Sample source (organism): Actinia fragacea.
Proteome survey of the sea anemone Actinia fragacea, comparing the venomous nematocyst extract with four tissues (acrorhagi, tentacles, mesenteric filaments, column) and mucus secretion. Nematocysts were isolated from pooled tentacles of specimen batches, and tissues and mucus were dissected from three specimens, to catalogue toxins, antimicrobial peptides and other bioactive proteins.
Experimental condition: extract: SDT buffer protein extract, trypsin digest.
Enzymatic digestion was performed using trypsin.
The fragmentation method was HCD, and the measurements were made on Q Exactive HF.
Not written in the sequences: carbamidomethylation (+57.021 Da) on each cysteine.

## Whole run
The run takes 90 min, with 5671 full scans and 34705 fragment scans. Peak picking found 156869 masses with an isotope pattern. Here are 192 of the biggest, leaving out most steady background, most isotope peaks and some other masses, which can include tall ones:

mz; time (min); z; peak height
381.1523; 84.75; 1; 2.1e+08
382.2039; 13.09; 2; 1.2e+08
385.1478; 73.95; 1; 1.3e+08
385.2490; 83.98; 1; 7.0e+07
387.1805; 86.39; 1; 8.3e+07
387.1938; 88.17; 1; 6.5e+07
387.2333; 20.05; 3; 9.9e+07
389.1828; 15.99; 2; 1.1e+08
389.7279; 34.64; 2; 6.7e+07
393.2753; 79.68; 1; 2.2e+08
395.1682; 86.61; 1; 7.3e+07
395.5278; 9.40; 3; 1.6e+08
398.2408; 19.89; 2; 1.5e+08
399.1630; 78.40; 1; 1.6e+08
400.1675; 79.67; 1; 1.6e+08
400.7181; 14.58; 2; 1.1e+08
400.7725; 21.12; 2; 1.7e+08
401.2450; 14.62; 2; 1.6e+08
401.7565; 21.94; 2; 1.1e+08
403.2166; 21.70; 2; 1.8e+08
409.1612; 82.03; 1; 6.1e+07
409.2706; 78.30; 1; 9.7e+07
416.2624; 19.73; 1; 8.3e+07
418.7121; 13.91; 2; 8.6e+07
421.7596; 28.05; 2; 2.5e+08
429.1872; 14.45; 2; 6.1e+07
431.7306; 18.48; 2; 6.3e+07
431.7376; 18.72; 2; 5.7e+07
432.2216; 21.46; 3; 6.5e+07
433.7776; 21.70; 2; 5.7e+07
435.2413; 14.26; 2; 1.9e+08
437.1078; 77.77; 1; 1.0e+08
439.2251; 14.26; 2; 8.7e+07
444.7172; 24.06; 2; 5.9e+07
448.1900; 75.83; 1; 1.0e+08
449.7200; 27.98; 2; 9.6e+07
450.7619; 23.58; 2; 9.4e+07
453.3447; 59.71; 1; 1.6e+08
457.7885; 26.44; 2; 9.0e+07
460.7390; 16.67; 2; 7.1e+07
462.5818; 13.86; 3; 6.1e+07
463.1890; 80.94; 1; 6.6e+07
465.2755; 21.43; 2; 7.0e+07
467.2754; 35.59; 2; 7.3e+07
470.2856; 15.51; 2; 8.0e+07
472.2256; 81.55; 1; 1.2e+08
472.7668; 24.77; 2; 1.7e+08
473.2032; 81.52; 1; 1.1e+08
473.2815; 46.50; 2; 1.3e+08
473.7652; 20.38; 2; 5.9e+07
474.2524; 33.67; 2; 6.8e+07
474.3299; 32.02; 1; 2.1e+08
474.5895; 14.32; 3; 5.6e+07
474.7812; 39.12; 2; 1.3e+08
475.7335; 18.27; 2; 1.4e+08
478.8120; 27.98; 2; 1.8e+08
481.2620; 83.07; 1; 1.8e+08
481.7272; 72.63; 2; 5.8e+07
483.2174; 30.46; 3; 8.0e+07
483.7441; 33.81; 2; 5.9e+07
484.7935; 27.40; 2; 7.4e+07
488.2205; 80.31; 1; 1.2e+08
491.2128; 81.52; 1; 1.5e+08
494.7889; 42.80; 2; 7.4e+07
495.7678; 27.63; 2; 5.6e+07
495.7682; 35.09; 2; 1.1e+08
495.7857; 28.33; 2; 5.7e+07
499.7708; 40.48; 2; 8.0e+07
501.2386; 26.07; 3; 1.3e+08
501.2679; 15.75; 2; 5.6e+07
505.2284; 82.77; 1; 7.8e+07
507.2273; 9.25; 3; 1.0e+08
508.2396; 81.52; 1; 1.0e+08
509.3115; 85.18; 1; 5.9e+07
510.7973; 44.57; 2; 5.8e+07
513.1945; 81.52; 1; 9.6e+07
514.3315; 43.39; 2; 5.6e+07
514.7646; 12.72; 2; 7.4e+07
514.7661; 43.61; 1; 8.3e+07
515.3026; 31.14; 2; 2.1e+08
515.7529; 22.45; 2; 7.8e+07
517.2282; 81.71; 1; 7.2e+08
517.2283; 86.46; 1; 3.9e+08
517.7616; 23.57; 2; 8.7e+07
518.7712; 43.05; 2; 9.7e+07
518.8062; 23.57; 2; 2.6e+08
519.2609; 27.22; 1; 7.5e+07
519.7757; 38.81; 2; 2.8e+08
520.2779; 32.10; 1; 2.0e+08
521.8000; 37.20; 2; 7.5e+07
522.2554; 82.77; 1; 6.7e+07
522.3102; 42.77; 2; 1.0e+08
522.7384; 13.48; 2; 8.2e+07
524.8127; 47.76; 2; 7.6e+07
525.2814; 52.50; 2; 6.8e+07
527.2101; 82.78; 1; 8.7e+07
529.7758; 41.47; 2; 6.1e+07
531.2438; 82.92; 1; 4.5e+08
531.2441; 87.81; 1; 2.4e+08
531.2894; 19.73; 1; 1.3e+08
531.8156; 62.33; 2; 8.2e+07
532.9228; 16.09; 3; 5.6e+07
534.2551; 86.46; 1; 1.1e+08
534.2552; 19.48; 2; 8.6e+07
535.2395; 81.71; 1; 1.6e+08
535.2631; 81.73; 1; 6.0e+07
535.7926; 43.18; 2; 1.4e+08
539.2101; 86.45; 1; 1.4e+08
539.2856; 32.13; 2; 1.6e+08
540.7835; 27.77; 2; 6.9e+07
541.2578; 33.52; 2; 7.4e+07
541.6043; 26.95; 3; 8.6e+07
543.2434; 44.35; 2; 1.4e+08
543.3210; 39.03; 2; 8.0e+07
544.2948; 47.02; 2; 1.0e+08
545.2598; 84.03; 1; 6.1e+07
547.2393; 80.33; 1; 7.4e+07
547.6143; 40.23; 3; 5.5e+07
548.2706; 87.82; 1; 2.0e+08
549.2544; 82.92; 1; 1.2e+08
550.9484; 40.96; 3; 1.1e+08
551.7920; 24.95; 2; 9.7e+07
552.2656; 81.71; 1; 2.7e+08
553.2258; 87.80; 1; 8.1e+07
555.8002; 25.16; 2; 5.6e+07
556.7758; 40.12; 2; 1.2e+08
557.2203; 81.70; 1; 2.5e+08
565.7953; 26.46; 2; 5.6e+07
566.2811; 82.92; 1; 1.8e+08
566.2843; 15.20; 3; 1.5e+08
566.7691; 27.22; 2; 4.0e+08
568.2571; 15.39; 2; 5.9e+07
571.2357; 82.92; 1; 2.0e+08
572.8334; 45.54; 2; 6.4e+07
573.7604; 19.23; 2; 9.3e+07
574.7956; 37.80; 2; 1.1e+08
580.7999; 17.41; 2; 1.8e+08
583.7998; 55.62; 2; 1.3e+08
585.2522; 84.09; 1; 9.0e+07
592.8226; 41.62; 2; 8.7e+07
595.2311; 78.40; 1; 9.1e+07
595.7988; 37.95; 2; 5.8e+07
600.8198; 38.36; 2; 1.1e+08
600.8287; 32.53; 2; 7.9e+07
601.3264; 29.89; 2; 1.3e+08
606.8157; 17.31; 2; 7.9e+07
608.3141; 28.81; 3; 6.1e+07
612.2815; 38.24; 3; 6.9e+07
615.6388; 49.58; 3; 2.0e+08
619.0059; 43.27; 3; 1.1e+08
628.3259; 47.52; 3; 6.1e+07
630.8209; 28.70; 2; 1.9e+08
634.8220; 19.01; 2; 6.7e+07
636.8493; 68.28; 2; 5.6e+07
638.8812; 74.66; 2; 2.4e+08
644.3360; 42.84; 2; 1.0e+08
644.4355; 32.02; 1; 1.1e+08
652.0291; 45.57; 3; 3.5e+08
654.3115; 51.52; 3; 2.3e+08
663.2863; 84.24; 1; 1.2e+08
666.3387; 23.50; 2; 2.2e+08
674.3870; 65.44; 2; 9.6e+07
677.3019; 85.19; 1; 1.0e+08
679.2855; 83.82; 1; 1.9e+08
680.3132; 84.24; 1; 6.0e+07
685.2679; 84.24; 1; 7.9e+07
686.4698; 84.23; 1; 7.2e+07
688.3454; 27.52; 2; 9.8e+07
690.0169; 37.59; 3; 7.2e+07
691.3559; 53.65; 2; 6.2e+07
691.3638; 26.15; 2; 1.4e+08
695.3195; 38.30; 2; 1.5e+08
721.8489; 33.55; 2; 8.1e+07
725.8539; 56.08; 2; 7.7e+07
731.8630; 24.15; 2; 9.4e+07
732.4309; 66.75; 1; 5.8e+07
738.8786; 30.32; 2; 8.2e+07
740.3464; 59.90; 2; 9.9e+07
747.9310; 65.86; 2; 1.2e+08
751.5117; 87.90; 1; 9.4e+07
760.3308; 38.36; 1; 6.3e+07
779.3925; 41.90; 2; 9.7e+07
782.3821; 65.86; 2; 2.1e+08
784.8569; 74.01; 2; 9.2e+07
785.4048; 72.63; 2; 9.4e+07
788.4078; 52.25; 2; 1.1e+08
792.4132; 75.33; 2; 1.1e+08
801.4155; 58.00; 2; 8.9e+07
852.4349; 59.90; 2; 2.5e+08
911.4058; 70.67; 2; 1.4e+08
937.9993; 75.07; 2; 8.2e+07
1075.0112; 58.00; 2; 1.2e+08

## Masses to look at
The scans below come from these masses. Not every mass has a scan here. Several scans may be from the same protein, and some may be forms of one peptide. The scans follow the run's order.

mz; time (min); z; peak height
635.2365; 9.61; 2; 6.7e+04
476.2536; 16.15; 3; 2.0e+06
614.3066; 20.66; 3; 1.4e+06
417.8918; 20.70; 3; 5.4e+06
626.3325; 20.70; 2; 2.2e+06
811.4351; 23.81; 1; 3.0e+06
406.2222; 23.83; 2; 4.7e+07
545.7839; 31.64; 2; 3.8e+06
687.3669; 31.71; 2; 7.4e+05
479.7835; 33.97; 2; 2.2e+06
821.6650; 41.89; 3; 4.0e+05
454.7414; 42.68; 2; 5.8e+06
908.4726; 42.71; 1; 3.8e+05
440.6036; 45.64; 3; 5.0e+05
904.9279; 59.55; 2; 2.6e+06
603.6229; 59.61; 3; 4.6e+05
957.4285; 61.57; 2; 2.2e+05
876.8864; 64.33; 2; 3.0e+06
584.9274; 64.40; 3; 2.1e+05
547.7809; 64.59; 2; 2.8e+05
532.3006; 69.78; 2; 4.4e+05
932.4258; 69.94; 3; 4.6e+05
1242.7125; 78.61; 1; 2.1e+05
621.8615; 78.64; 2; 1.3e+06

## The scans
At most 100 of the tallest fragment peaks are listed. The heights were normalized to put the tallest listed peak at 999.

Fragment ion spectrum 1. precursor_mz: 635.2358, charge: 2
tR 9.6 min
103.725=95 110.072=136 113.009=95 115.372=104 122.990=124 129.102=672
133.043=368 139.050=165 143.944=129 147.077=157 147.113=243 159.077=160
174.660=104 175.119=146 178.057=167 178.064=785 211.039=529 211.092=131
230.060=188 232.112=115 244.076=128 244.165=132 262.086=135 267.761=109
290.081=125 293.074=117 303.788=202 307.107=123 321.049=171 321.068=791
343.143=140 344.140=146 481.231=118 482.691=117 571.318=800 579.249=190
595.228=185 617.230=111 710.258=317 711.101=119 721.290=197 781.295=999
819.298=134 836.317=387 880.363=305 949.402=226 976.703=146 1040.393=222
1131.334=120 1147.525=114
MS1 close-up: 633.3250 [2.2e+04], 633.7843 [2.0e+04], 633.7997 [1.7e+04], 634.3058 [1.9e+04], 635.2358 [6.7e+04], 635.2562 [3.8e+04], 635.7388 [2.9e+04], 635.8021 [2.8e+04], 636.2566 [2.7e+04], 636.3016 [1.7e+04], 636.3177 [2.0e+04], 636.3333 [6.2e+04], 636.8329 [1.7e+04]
Identified fragments:
| m/z | ion |
|---|---|
| 147.08 | y1 +Q |
| 307.11 | y2 +C |
| 721.29 | y6 |
| 836.32 | y7 +D |
| 949.40 | y8 +I |
| 321.07 | b2 +CC |
| 290.08 | y2-NH3 |
| 819.30 | y7-NH3 |
| 133.04 | a1 |
| 293.07 | a2 |
Proposed peptides:
#1 CCIDGDKNCQ, confident, 99%
Source protein: Metalloendopeptidase (LOC116298933, A0A6P8I607, Actinia tenebrosa)

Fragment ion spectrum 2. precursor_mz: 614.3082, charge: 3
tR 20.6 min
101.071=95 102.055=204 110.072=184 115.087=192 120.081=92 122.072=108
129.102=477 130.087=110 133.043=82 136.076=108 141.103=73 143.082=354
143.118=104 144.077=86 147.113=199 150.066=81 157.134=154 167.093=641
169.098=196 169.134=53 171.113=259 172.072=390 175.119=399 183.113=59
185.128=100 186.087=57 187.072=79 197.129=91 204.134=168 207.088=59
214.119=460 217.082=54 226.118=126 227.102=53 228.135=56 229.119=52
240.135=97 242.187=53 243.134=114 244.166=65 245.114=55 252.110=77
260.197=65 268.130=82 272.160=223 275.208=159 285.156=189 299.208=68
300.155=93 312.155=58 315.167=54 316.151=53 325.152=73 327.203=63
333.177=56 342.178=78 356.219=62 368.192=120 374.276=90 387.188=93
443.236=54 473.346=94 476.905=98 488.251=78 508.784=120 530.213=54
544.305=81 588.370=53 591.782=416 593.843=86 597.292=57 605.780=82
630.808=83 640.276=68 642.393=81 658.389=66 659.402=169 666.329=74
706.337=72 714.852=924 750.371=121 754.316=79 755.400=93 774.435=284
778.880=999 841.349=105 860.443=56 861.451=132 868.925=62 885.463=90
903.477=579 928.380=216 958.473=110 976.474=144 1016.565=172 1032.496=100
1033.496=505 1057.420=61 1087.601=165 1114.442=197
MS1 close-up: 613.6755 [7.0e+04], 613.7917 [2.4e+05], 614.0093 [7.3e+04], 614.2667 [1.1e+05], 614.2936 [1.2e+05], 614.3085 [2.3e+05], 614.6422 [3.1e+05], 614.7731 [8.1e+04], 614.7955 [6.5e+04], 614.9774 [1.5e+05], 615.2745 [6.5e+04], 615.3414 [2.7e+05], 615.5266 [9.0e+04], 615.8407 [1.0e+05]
Identified fragments:
| m/z | ion |
|---|---|
| 175.12 | y1 +R |
| 488.25 | y8 2+ |
| 630.81 | y11 2+ +NGN |
| 666.33 | y12 2+ +A |
| 714.85 | y13 2+ +P |
| 750.37 | y14 2+ +A |
| 778.88 | y15 2+ +G |
| 172.07 | b2 +NG |
| 285.16 | b3 +I |
| 342.18 | b4 +G |
| 860.44 | y7-H2O |
| 958.47 | y8-NH3 |
| 706.34 | y13-NH3 2+ |
| 268.13 | b3-NH3 |
| 325.15 | b4-NH3 |
| 144.08 | a2 |
| 226.12 | internal-GAP |
| 228.14 | internal-GIG |
| 240.14 | internal-APA |
| 102.06 | imm(E) |
| 136.08 | imm(Y) |
Proposed peptides:
#1 NGIGAPANGNPPRGEYTR, probable, 90%
Source protein: Chitinase-3-like protein 1 (LOC116288313, A0A6P8H3L0, Actinia tenebrosa)

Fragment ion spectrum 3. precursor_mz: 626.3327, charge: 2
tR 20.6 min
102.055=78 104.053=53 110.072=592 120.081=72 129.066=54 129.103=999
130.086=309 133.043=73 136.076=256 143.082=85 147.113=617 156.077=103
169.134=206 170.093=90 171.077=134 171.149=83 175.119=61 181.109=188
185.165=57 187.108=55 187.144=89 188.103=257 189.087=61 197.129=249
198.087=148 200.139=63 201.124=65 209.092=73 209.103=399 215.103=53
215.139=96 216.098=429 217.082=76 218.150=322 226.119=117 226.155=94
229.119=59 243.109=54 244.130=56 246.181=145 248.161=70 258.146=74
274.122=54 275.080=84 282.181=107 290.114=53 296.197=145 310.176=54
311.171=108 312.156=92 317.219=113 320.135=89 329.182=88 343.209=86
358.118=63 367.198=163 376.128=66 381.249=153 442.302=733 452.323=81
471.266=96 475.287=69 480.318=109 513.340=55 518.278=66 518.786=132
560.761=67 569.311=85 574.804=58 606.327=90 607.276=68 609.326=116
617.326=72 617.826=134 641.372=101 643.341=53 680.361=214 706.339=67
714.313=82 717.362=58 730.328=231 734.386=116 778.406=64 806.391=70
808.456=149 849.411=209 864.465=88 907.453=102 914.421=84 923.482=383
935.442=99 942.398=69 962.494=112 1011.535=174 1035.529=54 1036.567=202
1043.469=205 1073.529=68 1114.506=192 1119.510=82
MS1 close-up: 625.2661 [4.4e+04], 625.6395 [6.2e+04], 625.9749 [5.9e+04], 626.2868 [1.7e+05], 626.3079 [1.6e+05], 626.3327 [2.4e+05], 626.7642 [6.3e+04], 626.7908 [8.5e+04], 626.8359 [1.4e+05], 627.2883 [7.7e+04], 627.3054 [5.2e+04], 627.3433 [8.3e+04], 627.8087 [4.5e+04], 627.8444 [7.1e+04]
Identified fragments:
| m/z | ion |
|---|---|
| 147.11 | y1 +K |
| 218.15 | y2 +A |
| 317.22 | y3 +V |
| 609.33 | y5 +YE |
| 680.36 | y6 +A |
| 808.46 | y7 +K |
| 923.48 | y8 +D |
| 1036.57 | y9 +I |
| 518.79 | y9 2+ |
| 569.31 | y10 2+ +T |
| 216.10 | b2 +NT |
| 329.18 | b3 +I |
| 643.34 | b6 +DKA |
| 935.44 | b8 +YE |
| 129.10 | y1-H2O |
| 130.09 | y1-NH3 |
| 200.14 | y2-H2O |
| 201.12 | y2-NH3 |
| 198.09 | b2-H2O |
| 311.17 | b3-H2O |
| 312.16 | b3-NH3 |
| 188.10 | a2 |
| 907.45 | a8 |
| 617.33 | parent-H2O 2+ |
| 102.06 | imm(E) |
| 136.08 | imm(Y) |
Proposed peptides:
#1 NTIDKAYEVAK, confident, 99%
Source protein: Chitinase-3-like protein 1 (LOC116288313, A0A6P8H3L0, Actinia tenebrosa)

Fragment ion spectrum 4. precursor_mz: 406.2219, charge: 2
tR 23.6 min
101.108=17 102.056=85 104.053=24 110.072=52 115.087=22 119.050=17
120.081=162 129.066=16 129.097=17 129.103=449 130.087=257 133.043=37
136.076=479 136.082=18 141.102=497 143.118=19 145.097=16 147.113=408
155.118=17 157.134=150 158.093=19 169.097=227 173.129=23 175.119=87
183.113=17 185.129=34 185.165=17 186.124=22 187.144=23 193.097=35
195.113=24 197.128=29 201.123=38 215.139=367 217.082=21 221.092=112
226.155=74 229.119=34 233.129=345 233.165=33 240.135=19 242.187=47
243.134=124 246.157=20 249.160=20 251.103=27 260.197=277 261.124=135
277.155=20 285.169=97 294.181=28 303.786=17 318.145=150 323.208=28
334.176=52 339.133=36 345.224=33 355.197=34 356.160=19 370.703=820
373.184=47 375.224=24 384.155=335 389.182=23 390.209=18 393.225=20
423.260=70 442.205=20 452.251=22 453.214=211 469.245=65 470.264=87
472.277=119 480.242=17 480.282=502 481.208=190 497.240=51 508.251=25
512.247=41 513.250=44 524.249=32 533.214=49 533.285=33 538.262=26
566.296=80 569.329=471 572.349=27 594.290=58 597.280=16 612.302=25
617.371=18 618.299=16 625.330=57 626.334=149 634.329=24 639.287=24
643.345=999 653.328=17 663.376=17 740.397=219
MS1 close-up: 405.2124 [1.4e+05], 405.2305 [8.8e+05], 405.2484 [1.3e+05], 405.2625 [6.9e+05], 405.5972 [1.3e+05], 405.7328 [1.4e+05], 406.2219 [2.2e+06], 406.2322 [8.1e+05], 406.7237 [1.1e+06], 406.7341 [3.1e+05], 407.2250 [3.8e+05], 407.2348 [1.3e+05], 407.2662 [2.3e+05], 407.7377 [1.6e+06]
Identified fragments:
| m/z | ion |
|---|---|
| 147.11 | y1 +K |
| 260.20 | y2 +L |
| 423.26 | y3 +Y |
| 480.28 | y4 +G |
| 643.35 | y5 +Y |
| 740.40 | y6 +P |
| 370.70 | y6 2+ |
| 169.10 | b2 +AP |
| 389.18 | b4 +YG |
| 129.10 | y1-H2O |
| 130.09 | y1-NH3 |
| 242.19 | y2-H2O |
| 141.10 | a2 |
| 193.10 | internal-YG-CO |
| 221.09 | internal-YG |
| 233.13 | internal-PY-CO |
| 249.16 | internal-YL-CO |
| 261.12 | internal-PY |
| 277.16 | internal-YL |
| 318.15 | internal-PYG |
| 334.18 | internal-GYL |
| 384.16 | internal-YGY |
| 481.21 | internal-PYGY |
| 497.24 | internal-YGYL |
| 594.29 | internal-PYGYL |
| 101.11 | imm(K) |
| 136.08 | imm(Y) |
Proposed peptides:
#1 APYGYLK, confident, 99%
Source protein: Chitinase-3-like protein 1 (LOC116288313, A0A6P8H3L0, Actinia tenebrosa)

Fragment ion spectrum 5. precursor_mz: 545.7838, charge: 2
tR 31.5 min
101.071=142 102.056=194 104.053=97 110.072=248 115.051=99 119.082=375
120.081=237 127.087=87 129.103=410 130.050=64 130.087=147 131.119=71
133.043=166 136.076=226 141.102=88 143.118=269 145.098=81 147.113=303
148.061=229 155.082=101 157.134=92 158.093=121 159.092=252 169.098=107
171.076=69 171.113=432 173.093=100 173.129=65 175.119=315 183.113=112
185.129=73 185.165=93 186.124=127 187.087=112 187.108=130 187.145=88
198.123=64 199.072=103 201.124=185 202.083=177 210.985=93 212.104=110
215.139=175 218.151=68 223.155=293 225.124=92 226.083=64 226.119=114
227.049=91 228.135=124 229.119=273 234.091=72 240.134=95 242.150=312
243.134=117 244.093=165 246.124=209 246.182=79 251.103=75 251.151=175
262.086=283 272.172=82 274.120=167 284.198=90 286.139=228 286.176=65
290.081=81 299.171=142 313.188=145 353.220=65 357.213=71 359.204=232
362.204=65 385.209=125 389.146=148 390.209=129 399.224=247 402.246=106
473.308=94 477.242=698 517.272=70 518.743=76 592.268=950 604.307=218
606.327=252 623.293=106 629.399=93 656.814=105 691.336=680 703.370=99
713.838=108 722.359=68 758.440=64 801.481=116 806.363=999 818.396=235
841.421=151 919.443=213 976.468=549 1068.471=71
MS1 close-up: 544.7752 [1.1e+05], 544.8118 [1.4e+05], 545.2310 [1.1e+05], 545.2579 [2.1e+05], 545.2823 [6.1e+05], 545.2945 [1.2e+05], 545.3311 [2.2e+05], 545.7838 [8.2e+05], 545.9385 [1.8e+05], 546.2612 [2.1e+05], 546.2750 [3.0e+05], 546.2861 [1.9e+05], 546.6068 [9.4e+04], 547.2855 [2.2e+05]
Identified fragments:
| m/z | ion |
|---|---|
| 175.12 | y1 +R |
| 390.21 | y4 +GSA |
| 477.24 | y5 +S |
| 592.27 | y6 +D |
| 691.34 | y7 +V |
| 806.36 | y8 +D |
| 919.44 | y9 +L |
| 976.47 | y10 +G |
| 171.11 | b2 +LG |
| 284.20 | b3 +L |
| 399.22 | b4 +D |
| 158.09 | y1-NH3 |
| 143.12 | a2 |
| 286.14 | internal-GLD |
| 385.21 | internal-GLDV |
Proposed peptides:
#1 LGLDVDSGSAR as its M+1 isotope, confident, 99%
Source protein: Metalloendopeptidase (LOC116298933, A0A6P8I607, Actinia tenebrosa)

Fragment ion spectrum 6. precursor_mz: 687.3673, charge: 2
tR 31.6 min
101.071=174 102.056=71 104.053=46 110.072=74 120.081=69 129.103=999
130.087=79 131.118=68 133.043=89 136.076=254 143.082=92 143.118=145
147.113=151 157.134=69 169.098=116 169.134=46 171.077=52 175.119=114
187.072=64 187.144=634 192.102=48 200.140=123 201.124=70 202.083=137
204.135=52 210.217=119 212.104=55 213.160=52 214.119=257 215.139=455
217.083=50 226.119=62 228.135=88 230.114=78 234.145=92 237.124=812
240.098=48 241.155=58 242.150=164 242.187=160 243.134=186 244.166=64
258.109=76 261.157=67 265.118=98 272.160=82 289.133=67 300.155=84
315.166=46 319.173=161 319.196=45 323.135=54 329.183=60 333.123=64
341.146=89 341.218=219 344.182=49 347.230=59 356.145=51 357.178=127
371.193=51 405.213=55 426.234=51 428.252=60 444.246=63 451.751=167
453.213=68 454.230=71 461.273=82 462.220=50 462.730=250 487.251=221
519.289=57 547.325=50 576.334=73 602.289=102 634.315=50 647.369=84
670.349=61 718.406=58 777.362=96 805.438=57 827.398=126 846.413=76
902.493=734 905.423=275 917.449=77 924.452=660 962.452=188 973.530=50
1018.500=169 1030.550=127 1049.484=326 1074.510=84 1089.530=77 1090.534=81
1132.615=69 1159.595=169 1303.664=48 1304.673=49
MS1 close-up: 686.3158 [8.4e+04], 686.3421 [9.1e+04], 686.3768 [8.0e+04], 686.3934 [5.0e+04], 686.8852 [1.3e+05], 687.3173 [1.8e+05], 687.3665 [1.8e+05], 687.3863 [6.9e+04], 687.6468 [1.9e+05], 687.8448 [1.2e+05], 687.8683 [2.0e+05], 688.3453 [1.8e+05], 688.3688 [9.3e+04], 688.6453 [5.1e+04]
Identified fragments:
| m/z | ion |
|---|---|
| 147.11 | y1 +K |
| 319.20 | y3 +TA |
| 576.33 | y6 +SGL |
| 647.37 | y7 +A |
| 718.41 | y8 +A |
| 805.44 | y9 +S |
| 902.49 | y10 +P |
| 451.75 | y10 2+ |
| 973.53 | y11 +A |
| 1030.55 | y12 +G |
| 1159.60 | y13 +E |
| 215.14 | b2 +TL |
| 344.18 | b3 +E |
| 129.10 | y1-H2O |
| 130.09 | y1-NH3 |
| 200.14 | y2-H2O |
| 201.12 | y2-NH3 |
| 454.23 | b5-H2O |
| 924.45 | b11-H2O |
| 187.14 | a2 |
| 212.10 | internal-SAA-H2O |
| 226.12 | internal-GAP |
| 230.11 | internal-SAA |
| 240.10 | internal-EGA-H2O |
| 258.11 | internal-EGA |
| 272.16 | internal-GLT |
| 300.16 | internal-LEG |
| 329.18 | internal-ASGL |
| 371.19 | internal-LEGA |
| 102.06 | imm(E) |
Proposed peptides:
#1 TLEGAPSAASGLTAK, confident, 99%
Source protein: Contactin-3-like (LOC116296296, A0A6P8I626, Actinia tenebrosa)

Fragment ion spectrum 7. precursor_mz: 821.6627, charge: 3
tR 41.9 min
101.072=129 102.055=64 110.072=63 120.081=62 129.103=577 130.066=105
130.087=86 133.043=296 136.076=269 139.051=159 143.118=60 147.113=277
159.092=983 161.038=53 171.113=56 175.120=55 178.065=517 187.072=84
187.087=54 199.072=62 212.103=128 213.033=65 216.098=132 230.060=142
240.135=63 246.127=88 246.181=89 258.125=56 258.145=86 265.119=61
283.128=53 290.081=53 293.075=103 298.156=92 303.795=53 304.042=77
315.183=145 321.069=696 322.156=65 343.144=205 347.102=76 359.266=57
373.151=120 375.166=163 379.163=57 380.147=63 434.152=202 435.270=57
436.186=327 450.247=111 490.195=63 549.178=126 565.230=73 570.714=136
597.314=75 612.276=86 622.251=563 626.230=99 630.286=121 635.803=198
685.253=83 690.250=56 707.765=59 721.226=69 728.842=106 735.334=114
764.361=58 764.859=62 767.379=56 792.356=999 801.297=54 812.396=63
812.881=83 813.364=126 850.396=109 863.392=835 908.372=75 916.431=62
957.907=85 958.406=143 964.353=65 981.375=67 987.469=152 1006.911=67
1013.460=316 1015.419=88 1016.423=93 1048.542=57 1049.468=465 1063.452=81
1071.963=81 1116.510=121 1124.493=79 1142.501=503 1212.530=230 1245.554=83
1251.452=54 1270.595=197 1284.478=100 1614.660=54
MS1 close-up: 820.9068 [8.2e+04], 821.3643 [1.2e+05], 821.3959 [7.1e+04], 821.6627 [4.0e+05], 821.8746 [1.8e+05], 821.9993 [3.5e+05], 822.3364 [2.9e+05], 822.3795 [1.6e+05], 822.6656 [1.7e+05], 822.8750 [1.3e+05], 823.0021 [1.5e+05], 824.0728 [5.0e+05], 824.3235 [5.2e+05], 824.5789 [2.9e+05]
Identified fragments:
| m/z | ion |
|---|---|
| 147.11 | y1 +K |
| 436.19 | y3 +CE |
| 565.23 | y4 +E |
| 622.25 | y5 +G |
| 735.33 | y6 +I |
| 792.36 | y7 +G |
| 863.39 | y8 +A |
| 1049.47 | y9 +W |
| 1212.53 | y10 +Y |
| 1614.66 | y13 +NCQ |
| 957.91 | y16 2+ +GDK |
| 1015.42 | y17 2+ +D |
| 1071.96 | y18 2+ +I |
| 321.07 | b2 +CC |
| 434.15 | b3 +I |
| 549.18 | b4 +D |
| 721.23 | b6 +GD |
| 1251.45 | b10 |
| 626.23 | b10 2+ |
| 707.77 | b11 2+ +Y |
| 129.10 | y1-H2O |
| 130.09 | y1-NH3 |
| 258.15 | y2-H2O |
| 130.07 | y2-NH3 2+ |
| 1006.91 | y17-NH3 2+ |
| 1063.45 | y18-NH3 2+ |
| 133.04 | a1 |
| 293.08 | a2 |
| 143.12 | internal-GI-CO |
| 171.11 | internal-GI |
| 187.07 | internal-GE |
| 258.13 | internal-WA |
| 290.08 | internal-EC |
| 347.10 | internal-GEC |
| 101.07 | imm(Q) |
| 102.06 | imm(E) |
| 136.08 | imm(Y) |
| 159.09 | imm(W) |
| 958.41 | y16 2+ iso1 |
Proposed peptides:
#1 CCIDGDKNCQYWAGIGECEK, probable, 90%
Source protein: Metalloendopeptidase (LOC116298933, A0A6P8I607, Actinia tenebrosa)

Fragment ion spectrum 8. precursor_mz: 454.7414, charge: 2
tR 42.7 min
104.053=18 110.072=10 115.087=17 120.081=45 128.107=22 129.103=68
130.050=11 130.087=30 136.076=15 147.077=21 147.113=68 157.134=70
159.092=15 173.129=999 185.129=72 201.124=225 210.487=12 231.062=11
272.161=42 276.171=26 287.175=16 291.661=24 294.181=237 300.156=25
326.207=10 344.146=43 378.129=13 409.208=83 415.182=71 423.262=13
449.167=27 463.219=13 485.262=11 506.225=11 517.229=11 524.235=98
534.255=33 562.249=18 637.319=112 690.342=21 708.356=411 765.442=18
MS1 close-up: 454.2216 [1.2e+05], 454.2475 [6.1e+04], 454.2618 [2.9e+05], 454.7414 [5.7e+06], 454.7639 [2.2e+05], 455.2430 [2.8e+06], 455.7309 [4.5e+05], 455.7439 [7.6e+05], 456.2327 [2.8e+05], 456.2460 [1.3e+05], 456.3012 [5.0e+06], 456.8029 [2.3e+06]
Identified fragments:
| m/z | ion |
|---|---|
| 147.11 | y1 +K |
| 294.18 | y2 +F |
| 409.21 | y3 +D |
| 524.24 | y4 +D |
| 637.32 | y5 +L |
| 708.36 | y6 +A |
| 201.12 | b2 +SL |
| 272.16 | b3 +A |
| 129.10 | y1-H2O |
| 130.09 | y1-NH3 |
| 276.17 | y2-H2O |
| 506.23 | y4-H2O |
| 690.34 | y6-H2O |
| 173.13 | a2 |
| 157.13 | internal-LA-CO |
| 185.13 | internal-LA |
| 231.06 | internal-DD |
| 300.16 | internal-ALD |
| 344.15 | internal-LDD |
| 378.13 | internal-DDF |
| 415.18 | internal-ALDD |
| 120.08 | imm(F) |
Proposed peptides:
#1 SLALDDFK, confident, 99%
Source protein: Chitinase-3-like protein 1 (LOC116288313, A0A6P8H3L0, Actinia tenebrosa)

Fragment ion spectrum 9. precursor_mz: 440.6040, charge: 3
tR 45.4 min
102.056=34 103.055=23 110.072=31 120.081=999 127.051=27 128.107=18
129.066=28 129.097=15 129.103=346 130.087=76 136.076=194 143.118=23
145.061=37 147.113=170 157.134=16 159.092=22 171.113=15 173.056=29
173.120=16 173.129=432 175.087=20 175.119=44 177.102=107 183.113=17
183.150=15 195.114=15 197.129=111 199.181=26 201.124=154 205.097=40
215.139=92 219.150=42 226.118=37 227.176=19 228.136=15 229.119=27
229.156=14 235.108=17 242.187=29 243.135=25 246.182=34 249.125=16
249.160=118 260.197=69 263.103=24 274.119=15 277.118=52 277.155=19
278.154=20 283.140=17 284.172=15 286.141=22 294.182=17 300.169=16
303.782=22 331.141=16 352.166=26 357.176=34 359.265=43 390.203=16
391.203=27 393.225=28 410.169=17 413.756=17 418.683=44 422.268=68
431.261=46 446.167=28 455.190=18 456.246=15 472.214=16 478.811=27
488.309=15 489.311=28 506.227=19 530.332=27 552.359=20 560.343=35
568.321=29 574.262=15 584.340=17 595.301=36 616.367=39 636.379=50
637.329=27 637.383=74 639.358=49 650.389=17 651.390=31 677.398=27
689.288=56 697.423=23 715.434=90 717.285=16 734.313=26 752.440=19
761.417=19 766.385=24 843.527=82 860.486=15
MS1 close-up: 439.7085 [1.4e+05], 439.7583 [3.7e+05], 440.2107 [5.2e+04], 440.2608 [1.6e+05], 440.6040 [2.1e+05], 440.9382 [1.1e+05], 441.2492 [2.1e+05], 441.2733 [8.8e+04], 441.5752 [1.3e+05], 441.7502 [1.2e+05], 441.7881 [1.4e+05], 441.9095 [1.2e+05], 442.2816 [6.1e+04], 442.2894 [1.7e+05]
Identified fragments:
| m/z | ion |
|---|---|
| 147.11 | y1 +K |
| 260.20 | y2 +I |
| 359.27 | y3 +V |
| 616.37 | y5 +EQ |
| 715.43 | y6 +V |
| 843.53 | y7 +K |
| 422.27 | y7 2+ |
| 478.81 | y8 2+ +L |
| 560.34 | y9 2+ +Y |
| 201.12 | b2 +SL |
| 129.10 | y1-H2O |
| 130.09 | y1-NH3 |
| 242.19 | y2-H2O |
| 697.42 | y6-H2O |
| 413.76 | y7-NH3 2+ |
| 183.11 | b2-H2O |
| 294.18 | b5-H2O 2+ |
| 173.13 | a2 |
| 357.18 | internal-VEQ |
| 456.25 | internal-VEQV |
| 102.06 | imm(E) |
| 136.08 | imm(Y) |
Proposed peptides:
#1 SLYLKVEQVIK, confident, 99%
Source protein: Chitinase-3-like protein 1 (LOC116288313, A0A6P8H3L0, Actinia tenebrosa)

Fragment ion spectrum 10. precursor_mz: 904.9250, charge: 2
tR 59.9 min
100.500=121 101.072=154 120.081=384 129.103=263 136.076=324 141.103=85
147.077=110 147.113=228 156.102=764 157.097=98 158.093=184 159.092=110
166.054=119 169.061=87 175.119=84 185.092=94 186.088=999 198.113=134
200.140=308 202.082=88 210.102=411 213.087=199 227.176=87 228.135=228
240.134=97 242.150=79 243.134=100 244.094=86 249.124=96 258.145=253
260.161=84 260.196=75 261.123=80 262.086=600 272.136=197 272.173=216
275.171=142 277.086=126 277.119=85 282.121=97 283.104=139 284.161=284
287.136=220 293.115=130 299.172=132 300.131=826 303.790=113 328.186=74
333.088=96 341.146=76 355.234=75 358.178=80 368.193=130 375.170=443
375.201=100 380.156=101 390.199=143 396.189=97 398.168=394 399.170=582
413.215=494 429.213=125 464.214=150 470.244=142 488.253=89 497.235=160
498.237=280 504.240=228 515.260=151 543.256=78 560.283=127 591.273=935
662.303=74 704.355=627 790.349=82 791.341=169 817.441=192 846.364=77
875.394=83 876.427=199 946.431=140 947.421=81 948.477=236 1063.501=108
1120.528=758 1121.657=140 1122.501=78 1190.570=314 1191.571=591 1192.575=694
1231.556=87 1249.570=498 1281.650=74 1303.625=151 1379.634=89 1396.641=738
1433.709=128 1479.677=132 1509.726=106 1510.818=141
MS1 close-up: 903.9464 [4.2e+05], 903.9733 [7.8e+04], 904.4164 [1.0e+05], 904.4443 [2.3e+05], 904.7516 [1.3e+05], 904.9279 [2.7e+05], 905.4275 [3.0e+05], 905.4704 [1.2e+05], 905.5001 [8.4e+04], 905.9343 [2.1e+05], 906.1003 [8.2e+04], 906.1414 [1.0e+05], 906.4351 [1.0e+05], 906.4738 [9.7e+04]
Identified fragments:
| m/z | ion |
|---|---|
| 147.11 | y1 +K |
| 275.17 | y2 +Q |
| 390.20 | y3 +D |
| 504.24 | y4 +N |
| 591.27 | y5 +S |
| 704.36 | y6 +L |
| 817.44 | y7 +I |
| 948.48 | y8 +M |
| 1063.50 | y9 +D |
| 1120.53 | y10 +G |
| 1249.57 | y11 +E |
| 1396.64 | y12 +F |
| 1509.73 | y13 +L |
| 186.09 | b2 +NA |
| 300.13 | b3 +N |
| 413.22 | b4 +L |
| 560.28 | b5 +F |
| 129.10 | y1-H2O |
| 258.15 | y2-NH3 |
| 1231.56 | y11-H2O |
| 169.06 | b2-NH3 |
| 282.12 | b3-H2O |
| 283.10 | b3-NH3 |
| 396.19 | b4-NH3 |
| 543.26 | b5-NH3 |
| 158.09 | a2 |
| 272.14 | a3 |
| 200.14 | internal-NL-CO |
| 202.08 | internal-SN |
| 227.18 | internal-IL |
| 228.14 | internal-NL |
| 244.09 | internal-DQ |
| 249.12 | internal-FE-CO |
| 277.12 | internal-FE |
| 299.17 | internal-ANL |
| 375.20 | internal-NLF |
| 101.07 | imm(Q) |
| 120.08 | imm(F) |
Proposed peptides:
#1 NANLFEGDMILSNDQK, probable, 90%
Source protein: Metalloendopeptidase (LOC116298933, A0A6P8I607, Actinia tenebrosa)

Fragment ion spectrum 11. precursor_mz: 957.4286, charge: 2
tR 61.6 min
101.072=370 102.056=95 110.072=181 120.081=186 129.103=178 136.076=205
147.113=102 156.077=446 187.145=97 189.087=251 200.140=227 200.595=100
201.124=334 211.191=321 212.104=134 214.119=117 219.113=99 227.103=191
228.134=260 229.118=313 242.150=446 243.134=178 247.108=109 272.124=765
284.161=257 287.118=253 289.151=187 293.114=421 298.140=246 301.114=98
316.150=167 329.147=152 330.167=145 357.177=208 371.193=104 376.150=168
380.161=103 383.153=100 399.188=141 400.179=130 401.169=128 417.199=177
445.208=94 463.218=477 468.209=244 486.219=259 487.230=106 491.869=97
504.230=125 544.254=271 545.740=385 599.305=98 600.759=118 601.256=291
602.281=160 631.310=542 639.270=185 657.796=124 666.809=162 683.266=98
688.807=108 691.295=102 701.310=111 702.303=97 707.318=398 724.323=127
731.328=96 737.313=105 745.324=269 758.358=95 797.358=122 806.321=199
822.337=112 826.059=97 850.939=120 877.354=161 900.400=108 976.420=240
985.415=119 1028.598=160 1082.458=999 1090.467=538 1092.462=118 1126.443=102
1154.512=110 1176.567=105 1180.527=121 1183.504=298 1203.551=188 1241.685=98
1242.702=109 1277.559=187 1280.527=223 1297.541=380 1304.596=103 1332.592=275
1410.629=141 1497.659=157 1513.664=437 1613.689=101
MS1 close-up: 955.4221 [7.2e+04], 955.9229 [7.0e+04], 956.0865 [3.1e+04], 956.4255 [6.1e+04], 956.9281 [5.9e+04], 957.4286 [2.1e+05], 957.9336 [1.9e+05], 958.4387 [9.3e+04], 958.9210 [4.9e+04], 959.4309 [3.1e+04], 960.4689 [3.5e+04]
Identified fragments:
| m/z | ion |
|---|---|
| 156.08 | y1 +H |
| 287.12 | y2 +M |
| 487.23 | y4 +SI |
| 544.25 | y5 +G |
| 707.32 | y6 +Y |
| 822.34 | y7 +D |
| 985.42 | y8 +Y |
| 1082.46 | y9 +P |
| 1183.50 | y10 +T |
| 1297.54 | y11 +N |
| 1410.63 | y12 +L |
| 1497.66 | y13 +S |
| 189.09 | b2 +ST |
| 417.20 | b4 +ID |
| 504.23 | b5 +S |
| 1280.53 | y11-NH3 |
| 284.16 | b3-H2O |
| 399.19 | b4-H2O |
| 486.22 | b5-H2O |
| 599.31 | b6-H2O |
| 298.14 | internal-IDS-H2O |
| 316.15 | internal-IDS |
| 330.17 | internal-TID |
| 376.15 | internal-PYD |
| 683.27 | internal-PYDYGS |
| 110.07 | imm(H) |
| 136.08 | imm(Y) |
Proposed peptides:
#1 STIDSLNTPYDYGSIMH, probable, 90%
Source protein: Metalloendopeptidase (LOC116298933, A0A6P8I607, Actinia tenebrosa)

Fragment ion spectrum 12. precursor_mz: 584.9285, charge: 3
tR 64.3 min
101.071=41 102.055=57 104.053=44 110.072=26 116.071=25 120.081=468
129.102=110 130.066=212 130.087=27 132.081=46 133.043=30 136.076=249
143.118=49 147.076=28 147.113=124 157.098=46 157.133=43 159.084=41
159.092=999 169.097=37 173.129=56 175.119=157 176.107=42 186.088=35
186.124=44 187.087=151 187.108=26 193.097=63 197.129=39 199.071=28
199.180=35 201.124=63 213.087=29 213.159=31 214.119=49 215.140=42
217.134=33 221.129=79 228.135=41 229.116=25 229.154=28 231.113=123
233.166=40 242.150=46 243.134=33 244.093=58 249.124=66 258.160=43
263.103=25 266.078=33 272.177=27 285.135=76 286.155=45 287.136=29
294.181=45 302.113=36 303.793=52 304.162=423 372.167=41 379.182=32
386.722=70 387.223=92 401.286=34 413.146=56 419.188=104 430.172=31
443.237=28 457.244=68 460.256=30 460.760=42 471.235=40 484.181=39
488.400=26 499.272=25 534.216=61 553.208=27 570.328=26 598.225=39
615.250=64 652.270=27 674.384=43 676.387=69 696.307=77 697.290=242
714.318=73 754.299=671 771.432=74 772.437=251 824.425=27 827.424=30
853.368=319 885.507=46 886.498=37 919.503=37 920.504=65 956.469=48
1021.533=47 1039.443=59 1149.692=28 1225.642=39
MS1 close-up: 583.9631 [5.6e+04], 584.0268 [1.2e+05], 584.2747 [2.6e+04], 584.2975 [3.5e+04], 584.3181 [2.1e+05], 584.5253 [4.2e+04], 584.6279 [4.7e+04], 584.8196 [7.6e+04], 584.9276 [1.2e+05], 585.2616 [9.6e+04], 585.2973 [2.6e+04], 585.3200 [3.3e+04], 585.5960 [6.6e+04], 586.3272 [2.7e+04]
Identified fragments:
| m/z | ion |
|---|---|
| 175.12 | y1 +R |
| 304.16 | y2 +E |
| 419.19 | y3 +D |
| 534.22 | y4 +D |
| 754.30 | y6 +GY |
| 853.37 | y7 +V |
| 1039.44 | y8 +W |
| 244.09 | b2 +QD |
| 430.17 | b3 +W |
| 615.25 | b5 +AN |
| 714.32 | b6 +V |
| 287.14 | y2-NH3 |
| 413.15 | b3-NH3 |
| 484.18 | b4-NH3 |
| 598.23 | b5-NH3 |
| 696.31 | b6-H2O |
| 101.07 | a1 |
| 129.10 | internal-VG-CO |
| 157.10 | internal-VG |
| 186.09 | internal-AN |
| 186.12 | internal-NV-CO |
| 214.12 | internal-NV |
| 258.16 | internal-VW-CO |
| 286.16 | internal-VW |
| 302.11 | internal-DW |
| 372.17 | internal-WAN |
| 471.24 | internal-WANV |
| 102.06 | imm(E) |
| 136.08 | imm(Y) |
| 159.09 | imm(W) |
Proposed peptides:
#1 QDWANVWVGYDDER, confident, 99%
Source protein: Chitinase-3-like protein 1 (LOC116288313, A0A6P8H3L0, Actinia tenebrosa)

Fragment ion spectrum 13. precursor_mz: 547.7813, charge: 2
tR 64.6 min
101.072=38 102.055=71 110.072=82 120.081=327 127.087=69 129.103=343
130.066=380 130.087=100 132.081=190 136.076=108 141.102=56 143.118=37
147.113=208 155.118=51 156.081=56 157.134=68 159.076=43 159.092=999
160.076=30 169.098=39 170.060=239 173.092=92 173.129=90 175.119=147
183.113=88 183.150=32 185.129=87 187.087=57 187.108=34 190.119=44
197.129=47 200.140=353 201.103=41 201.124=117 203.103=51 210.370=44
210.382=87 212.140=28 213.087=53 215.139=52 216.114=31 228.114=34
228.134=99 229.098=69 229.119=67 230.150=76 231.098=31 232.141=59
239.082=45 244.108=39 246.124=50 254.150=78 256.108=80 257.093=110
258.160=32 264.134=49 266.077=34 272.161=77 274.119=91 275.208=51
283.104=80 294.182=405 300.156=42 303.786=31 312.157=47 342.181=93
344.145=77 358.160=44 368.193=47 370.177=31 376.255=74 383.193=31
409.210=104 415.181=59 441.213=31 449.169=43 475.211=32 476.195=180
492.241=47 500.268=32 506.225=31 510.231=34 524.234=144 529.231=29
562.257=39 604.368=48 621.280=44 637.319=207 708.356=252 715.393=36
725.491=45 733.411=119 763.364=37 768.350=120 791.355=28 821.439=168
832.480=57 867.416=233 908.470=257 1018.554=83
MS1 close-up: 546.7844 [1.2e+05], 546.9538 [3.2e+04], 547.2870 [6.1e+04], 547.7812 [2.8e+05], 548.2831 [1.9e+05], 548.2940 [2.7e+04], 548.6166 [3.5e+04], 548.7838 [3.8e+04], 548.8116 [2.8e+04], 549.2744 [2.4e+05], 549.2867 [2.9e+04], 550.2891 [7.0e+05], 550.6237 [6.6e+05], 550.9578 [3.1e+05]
Compared with scan 8, the neutral mass is about 186.08 Da heavier. Shared peaks include that scan's y1, y2, y3, y4, y5 and y6.
Identified fragments:
| m/z | ion |
|---|---|
| 147.11 | y1 +K |
| 294.18 | y2 +F |
| 409.21 | y3 +D |
| 524.23 | y4 +D |
| 637.32 | y5 +L |
| 708.36 | y6 +A |
| 821.44 | y7 +L |
| 908.47 | y8 +S |
| 274.12 | b2 +WS |
| 129.10 | y1-H2O |
| 130.09 | y1-NH3 |
| 506.23 | y4-H2O |
| 256.11 | b2-H2O |
| 246.12 | a2 |
| 254.15 | internal-SLA-H2O |
| 272.16 | internal-SLA |
| 300.16 | internal-ALD |
| 344.15 | internal-LDD |
| 415.18 | internal-ALDD |
| 120.08 | imm(F) |
| 159.09 | imm(W) |
Proposed peptides:
#1 WSLALDDFK, confident, 99%
Source protein: Chitinase-3-like protein 1 (LOC116288313, A0A6P8H3L0, Actinia tenebrosa)

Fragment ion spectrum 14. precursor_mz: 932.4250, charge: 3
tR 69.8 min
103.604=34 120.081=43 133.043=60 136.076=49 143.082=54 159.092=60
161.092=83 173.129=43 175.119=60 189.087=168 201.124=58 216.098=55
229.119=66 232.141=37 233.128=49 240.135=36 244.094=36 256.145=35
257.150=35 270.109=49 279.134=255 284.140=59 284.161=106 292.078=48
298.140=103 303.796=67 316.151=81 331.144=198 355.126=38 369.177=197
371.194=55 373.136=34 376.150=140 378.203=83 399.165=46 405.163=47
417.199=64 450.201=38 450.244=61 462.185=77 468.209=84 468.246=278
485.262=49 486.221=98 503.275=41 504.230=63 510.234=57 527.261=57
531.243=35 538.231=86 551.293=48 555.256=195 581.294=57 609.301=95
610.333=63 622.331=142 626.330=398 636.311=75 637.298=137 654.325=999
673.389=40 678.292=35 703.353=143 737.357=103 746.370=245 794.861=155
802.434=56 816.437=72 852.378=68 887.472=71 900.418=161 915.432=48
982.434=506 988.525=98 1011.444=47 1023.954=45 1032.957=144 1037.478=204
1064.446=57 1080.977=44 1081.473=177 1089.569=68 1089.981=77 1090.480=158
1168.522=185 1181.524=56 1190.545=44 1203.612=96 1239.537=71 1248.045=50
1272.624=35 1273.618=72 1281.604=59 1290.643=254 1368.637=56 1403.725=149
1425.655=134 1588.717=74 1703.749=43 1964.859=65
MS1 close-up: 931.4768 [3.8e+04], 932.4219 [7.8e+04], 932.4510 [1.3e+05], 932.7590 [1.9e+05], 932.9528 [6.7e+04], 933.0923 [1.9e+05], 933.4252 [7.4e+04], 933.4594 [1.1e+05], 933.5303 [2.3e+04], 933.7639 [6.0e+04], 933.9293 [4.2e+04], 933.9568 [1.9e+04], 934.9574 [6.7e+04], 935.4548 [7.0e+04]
Relative to scan 11, this peptide measures about 881.41 Da heavier. Recurring here: that scan's b2, b4 and b5. Moved by the same mass: that scan's y1 to 1037.48 (y9 here), y2 to 1168.52 (y10 here), y4 to 1368.64 (y12 here), y5 to 1425.66 (y13 here), y6 to 1588.72 (y14 here).
Identified fragments:
| m/z | ion |
|---|---|
| 175.12 | y1 +R |
| 232.14 | y2 +G |
| 450.24 | y4 +AF |
| 551.29 | y5 +T |
| 622.33 | y6 +A |
| 737.36 | y7 +D |
| 369.18 | y7 2+ |
| 900.42 | y8 +Y |
| 1037.48 | y9 +H |
| 1168.52 | y10 +M |
| 1281.60 | y11 +I |
| 1368.64 | y12 +S |
| 1425.66 | y13 +G |
| 1588.72 | y14 +Y |
| 794.86 | y14 2+ |
| 1703.75 | y15 +D |
| 852.38 | y15 2+ |
| 982.43 | y17 2+ +PY |
| 1032.96 | y18 2+ +T |
| 1089.98 | y19 2+ +N |
| 189.09 | b2 +ST |
| 417.20 | b4 +ID |
| 504.23 | b5 +S |
| 510.23 | y9-H2O 2+ |
| 1023.95 | y18-H2O 2+ |
| 1080.98 | y19-H2O 2+ |
| 1081.47 | y19-NH3 2+ |
| 1181.52 | y21-NH3 2+ |
| 284.16 | b3-H2O |
| 486.22 | b5-H2O |
| 161.09 | a2 |
| 298.14 | internal-IDS-H2O |
| 316.15 | internal-IDS |
| 376.15 | internal-PYD |
| 120.08 | imm(F) |
| 136.08 | imm(Y) |
| 1090.48 | y19 2+ iso1 |
Proposed peptides:
#1 STIDSLNTPYDYGSIMHYDATAFGR, confident, 99%
Source protein: Metalloendopeptidase (LOC116298933, A0A6P8I607, Actinia tenebrosa)
Further peaks fit a co-eluting peptide: AVCMLSNTTAIAEAWAR [z=2] - b3 331.14, b4 462.19, y4 503.28, y6 703.35, y7 816.44, y8 887.47, y9 988.53, y10 1089.57, y11 1203.61, y12 1290.64, y13 1403.73

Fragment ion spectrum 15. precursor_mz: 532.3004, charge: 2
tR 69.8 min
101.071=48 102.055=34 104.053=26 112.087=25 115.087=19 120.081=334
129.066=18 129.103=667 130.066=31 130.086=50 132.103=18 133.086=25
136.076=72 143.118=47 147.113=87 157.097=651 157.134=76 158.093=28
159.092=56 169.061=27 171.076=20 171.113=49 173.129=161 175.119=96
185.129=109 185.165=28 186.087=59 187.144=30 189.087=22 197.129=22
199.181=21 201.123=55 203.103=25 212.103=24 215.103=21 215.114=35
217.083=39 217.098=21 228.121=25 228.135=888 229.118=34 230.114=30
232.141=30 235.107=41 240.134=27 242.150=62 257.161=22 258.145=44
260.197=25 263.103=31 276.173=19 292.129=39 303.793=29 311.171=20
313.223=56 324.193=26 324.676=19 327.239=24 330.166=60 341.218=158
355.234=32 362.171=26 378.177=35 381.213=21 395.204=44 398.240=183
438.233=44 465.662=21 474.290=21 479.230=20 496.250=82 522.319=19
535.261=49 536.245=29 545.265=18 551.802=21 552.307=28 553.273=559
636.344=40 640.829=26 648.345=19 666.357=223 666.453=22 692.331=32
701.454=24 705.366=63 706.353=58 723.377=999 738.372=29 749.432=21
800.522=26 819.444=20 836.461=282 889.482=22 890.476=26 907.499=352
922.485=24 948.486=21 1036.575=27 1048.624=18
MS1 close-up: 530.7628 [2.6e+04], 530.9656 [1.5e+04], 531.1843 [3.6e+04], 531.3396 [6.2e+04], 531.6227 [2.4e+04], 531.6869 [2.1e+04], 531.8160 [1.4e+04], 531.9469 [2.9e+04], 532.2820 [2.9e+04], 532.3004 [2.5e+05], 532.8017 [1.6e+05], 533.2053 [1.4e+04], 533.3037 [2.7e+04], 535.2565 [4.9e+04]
Identified fragments:
| m/z | ion |
|---|---|
| 175.12 | y1 +R |
| 232.14 | y2 +G |
| 395.20 | y3 +Y |
| 496.25 | y4 +T |
| 553.27 | y5 +G |
| 666.36 | y6 +L |
| 723.38 | y7 +G |
| 836.46 | y8 +L |
| 907.50 | y9 +A |
| 157.10 | b1 +[+43.0058]-I |
| 228.14 | b2 +A |
| 341.22 | b3 +L |
| 398.24 | b4 +G |
| 889.48 | b9 |
| 158.09 | y1-NH3 |
| 215.11 | y2-NH3 |
| 378.18 | y3-NH3 |
| 479.23 | y4-NH3 |
| 535.26 | y5-H2O |
| 536.25 | y5-NH3 |
| 648.35 | y6-H2O |
| 324.68 | y6-H2O 2+ |
| 705.37 | y7-H2O |
| 706.35 | y7-NH3 |
| 819.44 | y8-NH3 |
| 890.48 | y9-NH3 |
| 129.10 | a1 |
| 313.22 | a3 |
| 143.12 | internal-LG-CO |
| 157.13 | internal-AL-CO |
| 171.11 | internal-LG |
| 185.13 | internal-AL |
| 242.15 | internal-ALG |
| 355.23 | internal-ALGL |
| 112.09 | imm(R-NH3) |
| 136.08 | imm(Y) |
Proposed peptides:
#1 [+43.0058]-IALGLGTYGR, probable, 90%
Source protein: Chitinase-3-like protein 1 (LOC116288313, A0A6P8H3L0, Actinia tenebrosa)

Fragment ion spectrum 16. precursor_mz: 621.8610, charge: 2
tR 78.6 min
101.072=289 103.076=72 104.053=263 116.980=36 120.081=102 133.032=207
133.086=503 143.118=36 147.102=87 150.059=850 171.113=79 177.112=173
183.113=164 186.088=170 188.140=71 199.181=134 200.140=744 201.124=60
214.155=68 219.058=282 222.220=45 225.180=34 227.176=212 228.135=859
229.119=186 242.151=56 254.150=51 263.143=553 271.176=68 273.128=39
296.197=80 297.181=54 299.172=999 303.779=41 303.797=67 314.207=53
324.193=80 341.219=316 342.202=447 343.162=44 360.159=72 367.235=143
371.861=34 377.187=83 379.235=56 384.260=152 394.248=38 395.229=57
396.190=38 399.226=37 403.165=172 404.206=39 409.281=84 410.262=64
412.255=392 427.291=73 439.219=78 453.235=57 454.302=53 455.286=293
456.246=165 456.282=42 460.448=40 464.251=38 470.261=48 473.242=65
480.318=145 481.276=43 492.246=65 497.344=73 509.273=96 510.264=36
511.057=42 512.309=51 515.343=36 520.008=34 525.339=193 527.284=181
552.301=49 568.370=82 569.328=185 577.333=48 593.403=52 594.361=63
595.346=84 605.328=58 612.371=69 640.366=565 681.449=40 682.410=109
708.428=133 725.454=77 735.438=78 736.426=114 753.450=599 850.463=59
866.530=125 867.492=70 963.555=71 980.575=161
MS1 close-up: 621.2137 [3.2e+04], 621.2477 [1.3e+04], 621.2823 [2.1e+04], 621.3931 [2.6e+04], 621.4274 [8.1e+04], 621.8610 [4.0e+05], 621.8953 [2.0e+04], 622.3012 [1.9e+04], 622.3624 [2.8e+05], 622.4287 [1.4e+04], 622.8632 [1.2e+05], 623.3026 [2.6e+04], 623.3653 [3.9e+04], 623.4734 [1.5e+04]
Identified fragments:
| m/z | ion |
|---|---|
| 150.06 | y1 +M |
| 263.14 | y2 +L |
| 377.19 | y3 +N |
| 171.11 | b2 +IG |
| 299.17 | b3 +Q |
| 412.26 | b4 +I |
| 525.34 | b5 +L |
| 640.37 | b6 +D |
| 753.45 | b7 +L |
| 866.53 | b8 +I |
| 980.58 | b9 +N |
| 360.16 | y3-NH3 |
| 473.24 | y4-NH3 |
| 394.25 | b4-H2O |
| 395.23 | b4-NH3 |
| 735.44 | b7-H2O |
| 736.43 | b7-NH3 |
| 963.56 | b9-NH3 |
| 143.12 | a2 |
| 271.18 | a3 |
| 384.26 | a4 |
| 497.34 | a5 |
| 612.37 | a6 |
| 725.45 | a7 |
| 341.22 | internal-LIN |
| 342.20 | internal-ILD |
| 454.30 | internal-LINL |
| 455.29 | internal-ILDL |
| 456.25 | internal-DLIN |
| 470.26 | internal-QILD |
| 101.07 | imm(Q) |
| 104.05 | imm(M) |
Proposed peptides:
#1 IGQILDLINLM, confident, 99%
Source protein: Chitinase-3-like protein 1 (LOC116288313, A0A6P8H3L0, Actinia tenebrosa)

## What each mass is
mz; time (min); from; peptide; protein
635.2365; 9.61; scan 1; CCIDGDKNCQ; Metalloendopeptidase (A0A6P8I607)
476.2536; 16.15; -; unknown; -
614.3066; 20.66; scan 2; NGIGAPANGNPPRGEYTR; Chitinase-3-like protein 1 (A0A6P8H3L0)
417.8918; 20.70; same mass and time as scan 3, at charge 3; NTIDKAYEVAK; Chitinase-3-like protein 1 (A0A6P8H3L0)
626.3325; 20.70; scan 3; NTIDKAYEVAK; Chitinase-3-like protein 1 (A0A6P8H3L0)
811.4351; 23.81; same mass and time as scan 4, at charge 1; APYGYLK; Chitinase-3-like protein 1 (A0A6P8H3L0)
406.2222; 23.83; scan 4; APYGYLK; Chitinase-3-like protein 1 (A0A6P8H3L0)
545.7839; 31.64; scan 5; LGLDVDSGSAR as its M+1 isotope; Metalloendopeptidase (A0A6P8I607)
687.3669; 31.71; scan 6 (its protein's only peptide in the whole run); TLEGAPSAASGLTAK; Contactin-3-like (A0A6P8I626) (rests on one peptide)
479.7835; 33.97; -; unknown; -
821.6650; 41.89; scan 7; CCIDGDKNCQYWAGIGECEK; Metalloendopeptidase (A0A6P8I607)
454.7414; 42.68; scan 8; SLALDDFK; Chitinase-3-like protein 1 (A0A6P8H3L0)
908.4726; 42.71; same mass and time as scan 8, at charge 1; SLALDDFK; Chitinase-3-like protein 1 (A0A6P8H3L0)
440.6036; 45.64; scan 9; SLYLKVEQVIK; Chitinase-3-like protein 1 (A0A6P8H3L0)
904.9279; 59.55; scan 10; NANLFEGDMILSNDQK; Metalloendopeptidase (A0A6P8I607)
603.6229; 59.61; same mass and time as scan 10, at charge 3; NANLFEGDMILSNDQK; Metalloendopeptidase (A0A6P8I607)
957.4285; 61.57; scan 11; STIDSLNTPYDYGSIMH; Metalloendopeptidase (A0A6P8I607)
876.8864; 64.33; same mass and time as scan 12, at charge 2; QDWANVWVGYDDER; Chitinase-3-like protein 1 (A0A6P8H3L0)
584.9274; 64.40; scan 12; QDWANVWVGYDDER; Chitinase-3-like protein 1 (A0A6P8H3L0)
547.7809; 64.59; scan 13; WSLALDDFK; Chitinase-3-like protein 1 (A0A6P8H3L0)
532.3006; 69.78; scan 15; [+43.0058]-IALGLGTYGR; Chitinase-3-like protein 1 (A0A6P8H3L0)
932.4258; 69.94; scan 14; STIDSLNTPYDYGSIMHYDATAFGR; Metalloendopeptidase (A0A6P8I607)
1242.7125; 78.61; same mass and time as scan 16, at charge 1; IGQILDLINLM; Chitinase-3-like protein 1 (A0A6P8H3L0)
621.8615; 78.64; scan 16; IGQILDLINLM; Chitinase-3-like protein 1 (A0A6P8H3L0)

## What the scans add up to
- Scans 1, 5, 7, 10, 11 and 14: 6 peptides of Metalloendopeptidase (LOC116298933, A0A6P8I607, Actinia tenebrosa). These scans cover residues 27-42, 47-57, 190-214 and 299-318 of its 334 residues.
- Scans 2, 3, 4, 8, 9, 12, 13, 15 and 16: 9 peptides of Chitinase-3-like protein 1 (LOC116288313, A0A6P8H3L0, Actinia tenebrosa). These scans cover residues 190-211, 256-265, 275-292, 321-352 and 362-370 of its 471 residues.